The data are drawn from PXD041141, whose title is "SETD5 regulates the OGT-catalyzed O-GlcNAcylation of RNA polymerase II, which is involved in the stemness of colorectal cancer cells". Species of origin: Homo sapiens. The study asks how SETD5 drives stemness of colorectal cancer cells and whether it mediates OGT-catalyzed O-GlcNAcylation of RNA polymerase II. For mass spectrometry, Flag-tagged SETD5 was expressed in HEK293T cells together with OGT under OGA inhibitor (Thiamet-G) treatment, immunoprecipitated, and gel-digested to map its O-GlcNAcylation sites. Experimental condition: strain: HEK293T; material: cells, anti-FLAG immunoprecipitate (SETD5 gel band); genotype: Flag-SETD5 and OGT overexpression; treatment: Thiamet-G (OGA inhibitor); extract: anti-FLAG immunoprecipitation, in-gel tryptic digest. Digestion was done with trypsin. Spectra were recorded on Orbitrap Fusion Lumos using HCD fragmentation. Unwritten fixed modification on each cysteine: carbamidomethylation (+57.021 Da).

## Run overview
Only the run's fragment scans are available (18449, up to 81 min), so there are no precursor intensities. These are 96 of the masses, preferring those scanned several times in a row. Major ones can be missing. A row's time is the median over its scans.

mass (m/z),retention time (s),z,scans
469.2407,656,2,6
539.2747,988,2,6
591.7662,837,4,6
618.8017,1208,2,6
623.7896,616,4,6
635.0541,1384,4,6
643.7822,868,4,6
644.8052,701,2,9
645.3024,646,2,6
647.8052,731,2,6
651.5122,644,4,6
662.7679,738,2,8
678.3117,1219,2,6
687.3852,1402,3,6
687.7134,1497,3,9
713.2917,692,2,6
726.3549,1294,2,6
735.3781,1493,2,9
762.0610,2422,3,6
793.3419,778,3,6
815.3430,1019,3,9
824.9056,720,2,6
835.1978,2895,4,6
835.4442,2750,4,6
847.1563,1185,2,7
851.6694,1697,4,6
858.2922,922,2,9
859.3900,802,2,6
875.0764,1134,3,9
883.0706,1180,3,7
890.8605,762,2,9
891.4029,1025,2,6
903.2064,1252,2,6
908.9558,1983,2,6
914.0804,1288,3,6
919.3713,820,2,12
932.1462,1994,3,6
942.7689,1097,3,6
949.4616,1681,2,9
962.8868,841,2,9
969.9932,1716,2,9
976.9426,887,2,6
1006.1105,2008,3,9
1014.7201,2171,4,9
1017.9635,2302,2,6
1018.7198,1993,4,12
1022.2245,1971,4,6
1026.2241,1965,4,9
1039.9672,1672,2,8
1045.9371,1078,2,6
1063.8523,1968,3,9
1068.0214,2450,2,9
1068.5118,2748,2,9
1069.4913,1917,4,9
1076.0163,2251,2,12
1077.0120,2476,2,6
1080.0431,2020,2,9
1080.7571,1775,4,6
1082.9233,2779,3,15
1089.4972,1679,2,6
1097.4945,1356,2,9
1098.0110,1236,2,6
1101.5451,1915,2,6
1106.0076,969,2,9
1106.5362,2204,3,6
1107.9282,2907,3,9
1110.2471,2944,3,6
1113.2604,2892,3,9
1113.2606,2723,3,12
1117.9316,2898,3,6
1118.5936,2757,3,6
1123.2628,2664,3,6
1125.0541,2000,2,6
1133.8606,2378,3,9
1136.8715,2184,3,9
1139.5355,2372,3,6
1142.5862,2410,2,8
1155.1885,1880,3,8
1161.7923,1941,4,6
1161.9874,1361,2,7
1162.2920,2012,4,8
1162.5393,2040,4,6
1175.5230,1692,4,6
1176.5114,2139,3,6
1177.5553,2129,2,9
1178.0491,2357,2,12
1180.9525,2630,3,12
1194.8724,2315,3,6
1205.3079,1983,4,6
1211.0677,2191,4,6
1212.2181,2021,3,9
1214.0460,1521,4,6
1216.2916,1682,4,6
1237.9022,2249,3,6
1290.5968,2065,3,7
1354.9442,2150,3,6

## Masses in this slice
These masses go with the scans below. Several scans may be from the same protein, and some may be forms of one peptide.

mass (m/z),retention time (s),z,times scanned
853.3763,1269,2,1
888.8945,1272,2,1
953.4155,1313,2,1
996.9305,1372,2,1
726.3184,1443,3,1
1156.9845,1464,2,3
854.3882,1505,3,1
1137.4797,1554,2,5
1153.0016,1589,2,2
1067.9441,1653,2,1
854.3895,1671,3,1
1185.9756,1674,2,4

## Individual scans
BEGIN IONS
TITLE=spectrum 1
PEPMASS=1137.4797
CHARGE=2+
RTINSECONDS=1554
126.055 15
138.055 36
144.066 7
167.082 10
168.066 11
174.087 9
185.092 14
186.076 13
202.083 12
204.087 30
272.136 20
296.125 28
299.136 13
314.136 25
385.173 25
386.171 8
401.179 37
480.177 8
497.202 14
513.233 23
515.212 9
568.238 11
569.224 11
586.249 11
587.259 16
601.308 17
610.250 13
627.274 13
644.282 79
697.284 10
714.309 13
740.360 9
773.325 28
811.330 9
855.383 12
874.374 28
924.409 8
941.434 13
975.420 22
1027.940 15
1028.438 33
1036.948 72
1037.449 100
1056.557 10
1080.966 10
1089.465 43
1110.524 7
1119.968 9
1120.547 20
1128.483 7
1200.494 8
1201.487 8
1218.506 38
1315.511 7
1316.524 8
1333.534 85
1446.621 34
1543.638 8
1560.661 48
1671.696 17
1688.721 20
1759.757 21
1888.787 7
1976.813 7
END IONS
Fragment matches: SP-H2O internal at 167.082, a2 at 174.087, SP internal at 185.092, b2 at 202.083, y2 at 272.136, PSE-H2O internal at 296.125, b3 at 299.136, PSE internal at 314.136, PSEA internal at 385.173, b4 at 386.171, y3 at 401.179, b5-H2O at 497.202, PSEAQ internal at 513.233, b5 at 515.212, b6-H2O at 568.238, b6-NH3 at 569.224, b6 at 586.249, y4 at 587.259, PSEAQN internal at 627.274, y5 at 644.282, b7-NH3 at 697.284, b7 at 714.309, y6 at 773.325, b8-NH3 at 811.330, y7 at 874.374, b9-NH3 at 924.409, b9 at 941.434, y8 at 975.420, y18-H2O^2+ at 1027.940, y18-NH3^2+ at 1028.438, y18^2+ at 1036.948, y18^2+ M+1 at 1037.449, y9 at 1089.465, parent-H2O^2+ at 1128.483, y10-H2O at 1200.494, y10-NH3 at 1201.487, y10 at 1218.506, y11-H2O at 1315.511, y11-H2O M+1 at 1316.524, y11 at 1333.534, y12 at 1446.621, y13-NH3 at 1543.638, y13 at 1560.661, y14-NH3 at 1671.696, y14 at 1688.721, y15 at 1759.757, y16 at 1888.787
Peptide candidates:
- NSPSEAQNLDENTTEGWEN(-nh3)R [0.70]

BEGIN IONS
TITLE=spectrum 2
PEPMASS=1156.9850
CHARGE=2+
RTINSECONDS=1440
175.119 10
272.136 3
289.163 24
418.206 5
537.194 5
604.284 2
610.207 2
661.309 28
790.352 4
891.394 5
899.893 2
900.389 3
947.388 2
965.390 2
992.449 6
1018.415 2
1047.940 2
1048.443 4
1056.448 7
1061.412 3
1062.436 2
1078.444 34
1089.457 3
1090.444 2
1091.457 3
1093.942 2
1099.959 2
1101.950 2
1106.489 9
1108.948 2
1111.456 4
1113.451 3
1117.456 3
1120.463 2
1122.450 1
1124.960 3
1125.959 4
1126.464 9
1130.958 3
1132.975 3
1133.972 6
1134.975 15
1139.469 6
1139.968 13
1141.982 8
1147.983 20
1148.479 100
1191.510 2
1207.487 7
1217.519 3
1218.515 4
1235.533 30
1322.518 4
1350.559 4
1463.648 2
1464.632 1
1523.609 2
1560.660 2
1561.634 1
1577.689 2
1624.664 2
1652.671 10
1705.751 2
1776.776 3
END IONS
Fragment matches: y1 at 175.119, y2-NH3 at 272.136, y2 at 289.163, y3 at 418.206, b5 at 537.194, y4 at 604.284, y5 at 661.309, y6 at 790.352, y7 at 891.394, y8 at 992.449, y18-NH3^2+ at 1047.940, y18-NH3^2+ M+1 at 1048.443, y18^2+ at 1056.448, b10-NH3 at 1061.412, b10 at 1078.444, y9-NH3 at 1089.457, y19-NH3^2+ at 1091.457, y19^2+ at 1099.959, y9 at 1106.489, parent-H2O^2+ at 1147.983, parent-NH3^2+ at 1148.479, b11 at 1207.487, y10-H2O at 1217.519, y10-NH3 at 1218.515, y10 at 1235.533, y11 at 1350.559, y12 at 1463.648, y13-NH3 at 1560.660, y13 at 1577.689, b15 at 1652.671, y14 at 1705.751, y15 at 1776.776
Peptide candidates:
- NSPSEAQNLDENTTEGWENR with a sodium ion in place of a proton (+21.982 Da); the site is not settled [0.90]

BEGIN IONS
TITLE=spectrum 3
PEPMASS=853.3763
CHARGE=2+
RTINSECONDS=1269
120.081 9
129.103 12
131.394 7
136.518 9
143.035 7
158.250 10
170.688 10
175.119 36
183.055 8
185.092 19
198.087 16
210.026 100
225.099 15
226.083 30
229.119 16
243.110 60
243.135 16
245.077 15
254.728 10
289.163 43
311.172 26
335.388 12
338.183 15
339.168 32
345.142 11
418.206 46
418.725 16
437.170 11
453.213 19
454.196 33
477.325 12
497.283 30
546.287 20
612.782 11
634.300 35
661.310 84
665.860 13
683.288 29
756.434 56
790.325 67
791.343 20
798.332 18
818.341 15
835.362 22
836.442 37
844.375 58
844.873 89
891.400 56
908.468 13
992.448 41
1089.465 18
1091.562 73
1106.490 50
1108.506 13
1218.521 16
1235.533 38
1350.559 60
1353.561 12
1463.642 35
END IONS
Compared with scan 2, the neutral mass is about 607.22 Da lighter. Recurring here: scan 2's y3, y5, y7, y8, y9, y10, y11 and y12.
Fragment matches: y1 at 175.119, b2-H2O at 225.099, b2-NH3 at 226.083, LD internal at 229.119, b2 at 243.110, DE internal at 245.077, y2 at 289.163, b3-H2O at 338.183, b3-NH3 at 339.168, ENT internal at 345.142, y3 at 418.206, b4-H2O at 453.213, b4-NH3 at 454.196, y5 at 661.310, b7-NH3 at 798.332, parent-H2O^2+ at 844.375, parent-H2O^2+ M+1 at 844.873, y7 at 891.400, y8 at 992.448, y9-NH3 at 1089.465, y9 at 1106.490, y10 at 1235.533, y11 at 1350.559, y12 at 1463.642
Peptide candidates:
- QNLDENTTEGWENR [0.99]

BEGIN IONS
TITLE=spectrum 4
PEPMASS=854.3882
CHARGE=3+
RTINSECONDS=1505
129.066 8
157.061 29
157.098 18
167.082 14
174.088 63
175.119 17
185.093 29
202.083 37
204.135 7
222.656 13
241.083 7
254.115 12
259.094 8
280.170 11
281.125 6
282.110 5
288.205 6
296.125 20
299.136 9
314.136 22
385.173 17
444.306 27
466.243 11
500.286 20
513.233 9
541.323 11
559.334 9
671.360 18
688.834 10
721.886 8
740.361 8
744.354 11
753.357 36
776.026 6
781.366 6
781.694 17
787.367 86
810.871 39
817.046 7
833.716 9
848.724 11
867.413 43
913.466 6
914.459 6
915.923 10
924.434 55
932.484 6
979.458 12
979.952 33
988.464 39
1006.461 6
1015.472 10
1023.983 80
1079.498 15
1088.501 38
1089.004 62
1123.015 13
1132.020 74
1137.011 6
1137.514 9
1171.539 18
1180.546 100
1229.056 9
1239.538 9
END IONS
Fragment matches: SP-CO internal at 157.098, SP-H2O internal at 167.082, a2 at 174.088, y1 at 175.119, SP internal at 185.093, b2 at 202.083, y3^2+ at 222.656, y4^2+ at 280.170, b3-H2O at 281.125, b3-NH3 at 282.110, y2 at 288.205, PSE-H2O internal at 296.125, b3 at 299.136, PSE internal at 314.136, PSEA internal at 385.173, y3 at 444.306, y7^2+ at 466.243, PSEAQ internal at 513.233, y4-H2O at 541.323, y4 at 559.334, y11^2+ at 688.834, y12-H2O^2+ at 744.354, y12^2+ at 753.357, y20^3+ at 787.367, y13^2+ at 810.871, parent-NH3^3+ at 848.724, y14^2+ at 867.413, y7-H2O at 913.466, y7-NH3 at 914.459, y15-NH3^2+ at 915.923, y15^2+ at 924.434, y16-H2O^2+ at 979.458, y16-NH3^2+ at 979.952, y16^2+ at 988.464, y17-NH3^2+ at 1015.472, y17^2+ at 1023.983, y18-H2O^2+ at 1079.498, y18^2+ at 1088.501, y18^2+ M+1 at 1089.004, y19-H2O^2+ at 1123.015, y19^2+ at 1132.020, y20-H2O^2+ at 1171.539, y20^2+ at 1180.546
Peptide candidates:
- NSPSEAQNLDENTTEGWEN(deam)RIR [0.99]

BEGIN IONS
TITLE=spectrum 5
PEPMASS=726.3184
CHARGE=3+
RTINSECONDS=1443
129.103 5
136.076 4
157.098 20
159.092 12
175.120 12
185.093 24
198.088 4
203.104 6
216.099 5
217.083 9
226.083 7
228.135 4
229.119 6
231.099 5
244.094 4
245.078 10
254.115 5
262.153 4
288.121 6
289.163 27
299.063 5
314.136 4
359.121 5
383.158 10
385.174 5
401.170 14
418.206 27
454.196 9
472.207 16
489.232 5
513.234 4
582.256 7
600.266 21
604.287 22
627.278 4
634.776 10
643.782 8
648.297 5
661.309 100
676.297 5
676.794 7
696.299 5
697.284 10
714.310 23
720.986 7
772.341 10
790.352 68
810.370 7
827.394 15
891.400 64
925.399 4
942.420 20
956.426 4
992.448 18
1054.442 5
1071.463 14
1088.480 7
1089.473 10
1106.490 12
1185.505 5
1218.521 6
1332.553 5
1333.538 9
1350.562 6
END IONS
Relative to scan 3, this peptide measures about 471.20 Da heavier. The peaks in common include scan 3's y1, y2, y3, y5, y7, y8, y9 and y11. Shifted by that mass: that scan's b2 to 714.310 (b7 here).
Fragment matches: a2 at 157.098, imm W at 159.092, y1 at 175.120, b2 at 185.093, NT-H2O internal at 198.088, TT internal at 203.104, NT internal at 216.099, SE internal at 217.083, EN-H2O internal at 226.083, NL internal at 228.135, LD internal at 229.119, TE internal at 231.099, EN internal at 244.094, DE internal at 245.078, b3-H2O at 254.115, SEA internal at 288.121, y2 at 289.163, PSE internal at 314.136, DEN internal at 359.121, b4-H2O at 383.158, PSEA internal at 385.174, b4 at 401.170, y3 at 418.206, b5-H2O at 454.196, b5 at 472.207, PSEAQ internal at 513.234, b6-H2O at 582.256, b6 at 600.266, y4 at 604.287, PSEAQN internal at 627.278, y5 at 661.309, b7-H2O at 696.299, b7-NH3 at 697.284, b7 at 714.310, y6-H2O at 772.341, y6 at 790.352, b8-NH3 at 810.370, b8 at 827.394, y7 at 891.400, b9-NH3 at 925.399, b9 at 942.420, y8 at 992.448, b10-NH3 at 1054.442, b10 at 1071.463, y9-H2O at 1088.480, y9-NH3 at 1089.473, y9 at 1106.490, b11 at 1185.505, y11-H2O at 1332.553, y11-NH3 at 1333.538, y11 at 1350.562
Peptide candidates:
- SPSEAQNLDENTTEGWENR [0.99]

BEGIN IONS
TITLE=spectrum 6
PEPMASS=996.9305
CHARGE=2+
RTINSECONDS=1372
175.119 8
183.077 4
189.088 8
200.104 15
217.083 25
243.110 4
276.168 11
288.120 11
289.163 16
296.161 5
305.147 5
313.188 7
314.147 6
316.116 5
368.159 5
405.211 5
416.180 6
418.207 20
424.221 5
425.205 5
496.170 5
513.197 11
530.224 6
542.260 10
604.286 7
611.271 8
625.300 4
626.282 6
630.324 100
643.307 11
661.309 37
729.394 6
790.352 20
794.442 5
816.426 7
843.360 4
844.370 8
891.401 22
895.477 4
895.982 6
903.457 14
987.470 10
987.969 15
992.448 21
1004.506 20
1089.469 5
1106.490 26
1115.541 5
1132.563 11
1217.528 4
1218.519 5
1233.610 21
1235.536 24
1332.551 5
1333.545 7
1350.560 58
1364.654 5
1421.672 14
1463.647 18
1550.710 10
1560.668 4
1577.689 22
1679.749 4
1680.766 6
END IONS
Compared with scan 5, this peptide measures about 184.09 Da lighter. Shared peaks include that scan's y3, y4, y5, y6, y7, y8, y9 and y11. Shifted by that mass: that scan's b4 to 217.083 (b2 here), b5 to 288.120 (b3 here), b6 to 416.180 (b4 here), b7 to 530.224 (b5 here), b8 to 643.307 (b6 here).
Fragment matches: y1 at 175.119, a2 at 189.088, AQ internal at 200.104, b2 at 217.083, QN internal at 243.110, b3 at 288.120, y2 at 289.163, AQN internal at 314.147, b4 at 416.180, y3 at 418.207, b5-NH3 at 513.197, b5 at 530.224, y4 at 604.286, b6-H2O at 625.300, b6-NH3 at 626.282, b6 at 643.307, y5 at 661.309, y6 at 790.352, y14-H2O^2+ at 844.370, y7 at 891.401, y8 at 992.448, y9-NH3 at 1089.469, y9 at 1106.490, y10-H2O at 1217.528, y10 at 1235.536, b12 at 1332.551, y11-NH3 at 1333.545, y11 at 1350.560, y12 at 1463.647, y13-NH3 at 1560.668, y13 at 1577.689
Peptide candidates:
- SEAQNLDENTTEGWENR [0.99]

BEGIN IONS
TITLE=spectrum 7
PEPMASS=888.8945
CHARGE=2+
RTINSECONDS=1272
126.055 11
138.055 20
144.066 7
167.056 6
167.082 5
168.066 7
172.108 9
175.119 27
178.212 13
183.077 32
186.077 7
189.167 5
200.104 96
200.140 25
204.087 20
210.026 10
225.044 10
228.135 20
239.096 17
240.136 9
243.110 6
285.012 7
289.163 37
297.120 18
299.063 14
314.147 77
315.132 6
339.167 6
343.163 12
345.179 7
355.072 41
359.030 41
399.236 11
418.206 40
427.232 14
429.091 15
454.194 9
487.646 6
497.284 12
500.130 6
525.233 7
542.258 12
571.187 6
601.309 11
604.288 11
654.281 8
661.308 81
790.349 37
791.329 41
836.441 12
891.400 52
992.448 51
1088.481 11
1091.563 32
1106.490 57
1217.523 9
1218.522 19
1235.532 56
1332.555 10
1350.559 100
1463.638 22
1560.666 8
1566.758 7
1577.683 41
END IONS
Relative to scan 3, the neutral mass is about 71.04 Da heavier. Recurring here: that scan's y3, y5, y7, y8, y9, y10, y11 and y12. Shifted by that mass: that scan's b2 to 314.147 (b3 here).
Fragment matches: a2 at 172.108, y1 at 175.119, b2-NH3 at 183.077, b2 at 200.104, NL-CO internal at 200.140, NL internal at 228.135, QN internal at 243.110, y2 at 289.163, b3-NH3 at 297.120, b3 at 314.147, NLD internal at 343.163, a4 at 399.236, y3 at 418.206, b4 at 427.232, b5-NH3 at 525.233, b5 at 542.258, y4 at 604.288, b6-NH3 at 654.281, y5 at 661.308, y6 at 790.349, y7 at 891.400, y8 at 992.448, y9-H2O at 1088.481, y9 at 1106.490, y10-H2O at 1217.523, y10 at 1235.532, y11-H2O at 1332.555, y11 at 1350.559, y12 at 1463.638, y13-NH3 at 1560.666, y13 at 1577.683
Peptide candidates:
- AQNLDENTTEGWENR [0.99]

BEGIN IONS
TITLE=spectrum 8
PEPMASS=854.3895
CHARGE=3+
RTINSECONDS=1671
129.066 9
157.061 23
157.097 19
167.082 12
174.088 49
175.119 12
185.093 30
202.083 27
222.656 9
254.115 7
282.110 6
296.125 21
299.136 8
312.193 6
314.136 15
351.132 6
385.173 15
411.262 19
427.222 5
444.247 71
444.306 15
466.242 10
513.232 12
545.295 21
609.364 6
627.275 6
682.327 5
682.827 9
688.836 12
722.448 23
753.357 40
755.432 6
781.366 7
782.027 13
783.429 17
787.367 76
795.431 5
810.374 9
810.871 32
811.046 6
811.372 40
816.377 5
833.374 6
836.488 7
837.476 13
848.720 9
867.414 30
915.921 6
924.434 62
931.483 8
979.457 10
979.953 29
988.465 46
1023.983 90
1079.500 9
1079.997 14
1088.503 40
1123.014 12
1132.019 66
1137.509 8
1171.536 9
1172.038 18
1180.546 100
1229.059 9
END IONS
The same precursor as scan 4, but 3 min later. Recurring here: that scan's y14^2+, y15^2+, y16^2+, y17^2+, y18^2+, y19^2+, y20^2+ and y20^3+.
Fragment matches: SP-CO internal at 157.097, SP-H2O internal at 167.082, a2 at 174.088, y1 at 175.119, SP internal at 185.093, b2 at 202.083, y3^2+ at 222.656, b3-NH3 at 282.110, PSE-H2O internal at 296.125, b3 at 299.136, PSE internal at 314.136, PSEA internal at 385.173, y3 at 444.306, y7^2+ at 466.242, PSEAQ internal at 513.232, PSEAQN internal at 627.275, y11^2+ at 688.836, y12^2+ at 753.357, y20^3+ at 787.367, y13^2+ at 810.871, y13^2+ M+1 at 811.372, y21^3+ at 816.377, parent-NH3^3+ at 848.720, y14^2+ at 867.414, y15-NH3^2+ at 915.921, y15^2+ at 924.434, y7 at 931.483, y16-H2O^2+ at 979.457, y16-NH3^2+ at 979.953, y16^2+ at 988.465, y17^2+ at 1023.983, y18-H2O^2+ at 1079.500, y18-NH3^2+ at 1079.997, y18^2+ at 1088.503, y19-H2O^2+ at 1123.014, y19^2+ at 1132.019, y20-H2O^2+ at 1171.536, y20-NH3^2+ at 1172.038, y20^2+ at 1180.546
Peptide candidates:
- NSPSEAQNLDENTTEGWEN(deam)RIR [0.98]

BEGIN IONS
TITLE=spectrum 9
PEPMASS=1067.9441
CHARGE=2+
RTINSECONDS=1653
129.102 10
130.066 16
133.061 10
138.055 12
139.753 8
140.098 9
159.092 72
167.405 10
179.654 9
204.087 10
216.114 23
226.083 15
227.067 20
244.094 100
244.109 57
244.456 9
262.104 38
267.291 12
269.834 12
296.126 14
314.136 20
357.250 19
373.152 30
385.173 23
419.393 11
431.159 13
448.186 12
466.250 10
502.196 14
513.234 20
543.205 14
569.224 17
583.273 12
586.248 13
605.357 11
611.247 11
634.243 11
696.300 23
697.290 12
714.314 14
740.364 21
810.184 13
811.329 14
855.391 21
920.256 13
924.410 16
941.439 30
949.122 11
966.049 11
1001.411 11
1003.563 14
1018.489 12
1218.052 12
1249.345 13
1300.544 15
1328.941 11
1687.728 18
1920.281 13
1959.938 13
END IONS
Fragment matches: y1 at 133.061, imm W at 159.092, y2-H2O at 244.094, y2 at 262.104, PSE-H2O internal at 296.126, PSE internal at 314.136, EGW internal at 373.152, PSEA internal at 385.173, y3-NH3 at 431.159, y3 at 448.186, EGWE internal at 502.196, PSEAQ internal at 513.234, b6-NH3 at 569.224, b6 at 586.248, y5 at 634.243, b7-H2O at 696.300, b7-NH3 at 697.290, b7 at 714.314, b8-NH3 at 811.329, b9-NH3 at 924.410, b9 at 941.439, b16 at 1687.728
Peptide candidates:
- NSPSEAQNLDENTTEGWEN [0.90]

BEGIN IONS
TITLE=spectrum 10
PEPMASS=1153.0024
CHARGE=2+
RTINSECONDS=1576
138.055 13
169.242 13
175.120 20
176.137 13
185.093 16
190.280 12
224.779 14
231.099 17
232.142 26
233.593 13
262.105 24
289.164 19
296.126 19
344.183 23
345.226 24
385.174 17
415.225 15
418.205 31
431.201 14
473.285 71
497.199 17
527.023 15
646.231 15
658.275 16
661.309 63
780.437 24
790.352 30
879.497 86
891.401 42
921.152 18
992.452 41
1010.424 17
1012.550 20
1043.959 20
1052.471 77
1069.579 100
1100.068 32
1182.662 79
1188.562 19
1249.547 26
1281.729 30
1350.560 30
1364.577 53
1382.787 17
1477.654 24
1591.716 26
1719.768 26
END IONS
Against scan 2, the neutral mass is about 7.97 Da lighter. Shared peaks include that scan's y1, y2, y3, y5, y6, y7 and y8. Shifted by that mass, divided by the ion's charge: scan 2's y18^2+ to 1052.471.
Fragment matches: y1 at 175.120, y2 at 289.164, PSEA internal at 385.174, y3 at 418.205, b5-H2O at 497.199, y5 at 661.309, y6 at 790.352, y7 at 891.401, y8 at 992.452, y18-NH3^2+ at 1043.959, y18^2+ at 1052.471, y10 at 1249.547, y11 at 1364.577, y12 at 1477.654, y13 at 1591.716, y14 at 1719.768
Peptide candidates:
- NSPSEAQNLDE(me)NTTEGWENR [0.85]

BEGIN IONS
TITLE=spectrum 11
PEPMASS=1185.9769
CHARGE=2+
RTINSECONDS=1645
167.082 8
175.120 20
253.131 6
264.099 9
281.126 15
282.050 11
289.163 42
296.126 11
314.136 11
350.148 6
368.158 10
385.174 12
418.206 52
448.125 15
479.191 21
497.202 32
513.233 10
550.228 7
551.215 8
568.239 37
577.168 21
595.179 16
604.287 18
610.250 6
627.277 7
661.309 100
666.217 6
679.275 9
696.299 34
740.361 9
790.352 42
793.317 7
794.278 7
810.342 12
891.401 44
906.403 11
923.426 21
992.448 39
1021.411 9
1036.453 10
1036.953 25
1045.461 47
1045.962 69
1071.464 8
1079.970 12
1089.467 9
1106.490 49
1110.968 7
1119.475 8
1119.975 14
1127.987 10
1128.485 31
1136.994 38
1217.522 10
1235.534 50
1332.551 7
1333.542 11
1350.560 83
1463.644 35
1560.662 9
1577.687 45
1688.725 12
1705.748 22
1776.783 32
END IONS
Compared with scan 2, the neutral mass is about 57.98 Da heavier. Shared peaks include scan 2's y8, y9, y10, y11, y12, y13, y14 and y15. Shifted by that mass: that scan's b5 to 595.179.
Fragment matches: y1 at 175.120, b3-H3PO4 at 281.126, b2 at 282.050, y2 at 289.163, PSE-H2O internal at 296.126, PSE internal at 314.136, b4-H3PO4 at 368.158, PSEA internal at 385.174, y3 at 418.206, b4-H2O at 448.125, b5-H3PO4 at 497.202, PSEAQ internal at 513.233, b6-H3PO4 at 568.239, b5-H2O at 577.168, b5 at 595.179, y4 at 604.287, PSEAQN internal at 627.277, y5 at 661.309, b6 at 666.217, b7-H3PO4 at 696.299, y6 at 790.352, b7 at 794.278, b8-H3PO4 at 810.342, y7 at 891.401, b9-H3PO4 at 923.426, y8 at 992.448, b9 at 1021.411, y18-H2O^2+ at 1036.453, y18-NH3^2+ at 1036.953, y18^2+ at 1045.461, y18^2+ M+1 at 1045.962, y19-H3PO4^2+ at 1079.970, y9-NH3 at 1089.467, y9 at 1106.490, parent-H3PO4^2+ at 1136.994, y10-H2O at 1217.522, y10 at 1235.534, y11-H2O at 1332.551, y11-NH3 at 1333.542, y11 at 1350.560, y12 at 1463.644, y13-NH3 at 1560.662, y13 at 1577.687, y14-NH3 at 1688.725, y14 at 1705.748, y15 at 1776.783
Peptide candidates:
- NS(ph)PSEAQNLDENTTEGWENR [0.98]

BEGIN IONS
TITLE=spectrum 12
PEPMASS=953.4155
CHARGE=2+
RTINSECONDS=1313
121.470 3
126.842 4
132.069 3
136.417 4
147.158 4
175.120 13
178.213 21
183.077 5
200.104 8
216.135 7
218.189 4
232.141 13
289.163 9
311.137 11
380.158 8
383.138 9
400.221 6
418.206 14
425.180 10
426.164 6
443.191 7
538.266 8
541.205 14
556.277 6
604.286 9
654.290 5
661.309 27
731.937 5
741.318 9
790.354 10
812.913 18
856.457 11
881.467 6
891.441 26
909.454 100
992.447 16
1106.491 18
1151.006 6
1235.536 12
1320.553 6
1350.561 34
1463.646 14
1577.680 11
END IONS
Relative to scan 6, this peptide measures about 87.03 Da lighter. The peaks in common include that scan's y5, y6, y8, y9, y10, y11, y12 and y13. Shifted by that mass: scan 6's b5 to 443.191 (b4 here), b6 to 556.277 (b5 here).
Fragment matches: y1 at 175.120, b2-H2O at 183.077, AQ internal at 200.104, y2 at 289.163, b3-H2O at 311.137, y3 at 418.206, b4-H2O at 425.180, b4-NH3 at 426.164, b4 at 443.191, b5-H2O at 538.266, b5 at 556.277, y4 at 604.286, y5 at 661.309, y6 at 790.354, y8 at 992.447, y9 at 1106.491, y10 at 1235.536, y11 at 1350.561, y12 at 1463.646, y13 at 1577.680
Peptide candidates:
- EAQNLDENTTEGWENR [0.99]

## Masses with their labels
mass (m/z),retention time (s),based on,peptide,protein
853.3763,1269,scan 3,QNLDENTTEGWENR,SETD5
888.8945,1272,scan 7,AQNLDENTTEGWENR,SETD5
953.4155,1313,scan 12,EAQNLDENTTEGWENR,SETD5
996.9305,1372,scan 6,SEAQNLDENTTEGWENR,SETD5
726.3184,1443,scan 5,SPSEAQNLDENTTEGWENR,SETD5
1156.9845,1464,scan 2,"NSPSEAQNLDENTTEGWENR, carrying a sodium ion in place of a proton (+21.982 Da) at an undetermined site",SETD5
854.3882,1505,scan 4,NSPSEAQNLDENTTEGWEN(deam)RIR,SETD5
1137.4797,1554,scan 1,NSPSEAQNLDENTTEGWEN(-nh3)R (uncertain),"SETD5, if the peptide is right"
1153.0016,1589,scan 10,NSPSEAQNLDE(me)NTTEGWENR,SETD5
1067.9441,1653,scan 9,NSPSEAQNLDENTTEGWEN,SETD5
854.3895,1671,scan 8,NSPSEAQNLDENTTEGWEN(deam)RIR,SETD5
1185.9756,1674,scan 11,NS(ph)PSEAQNLDENTTEGWENR,SETD5

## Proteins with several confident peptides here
- Scans 2, 3, 4, 5, 6, 7, 8, 9, 10, 11 and 12: 8 peptides of Histone-lysine N-methyltransferase SETD5 (SETD5, Q9C0A6). These scans cover residues 190-211 of its 1442 residues. Scan 1 may belong here too.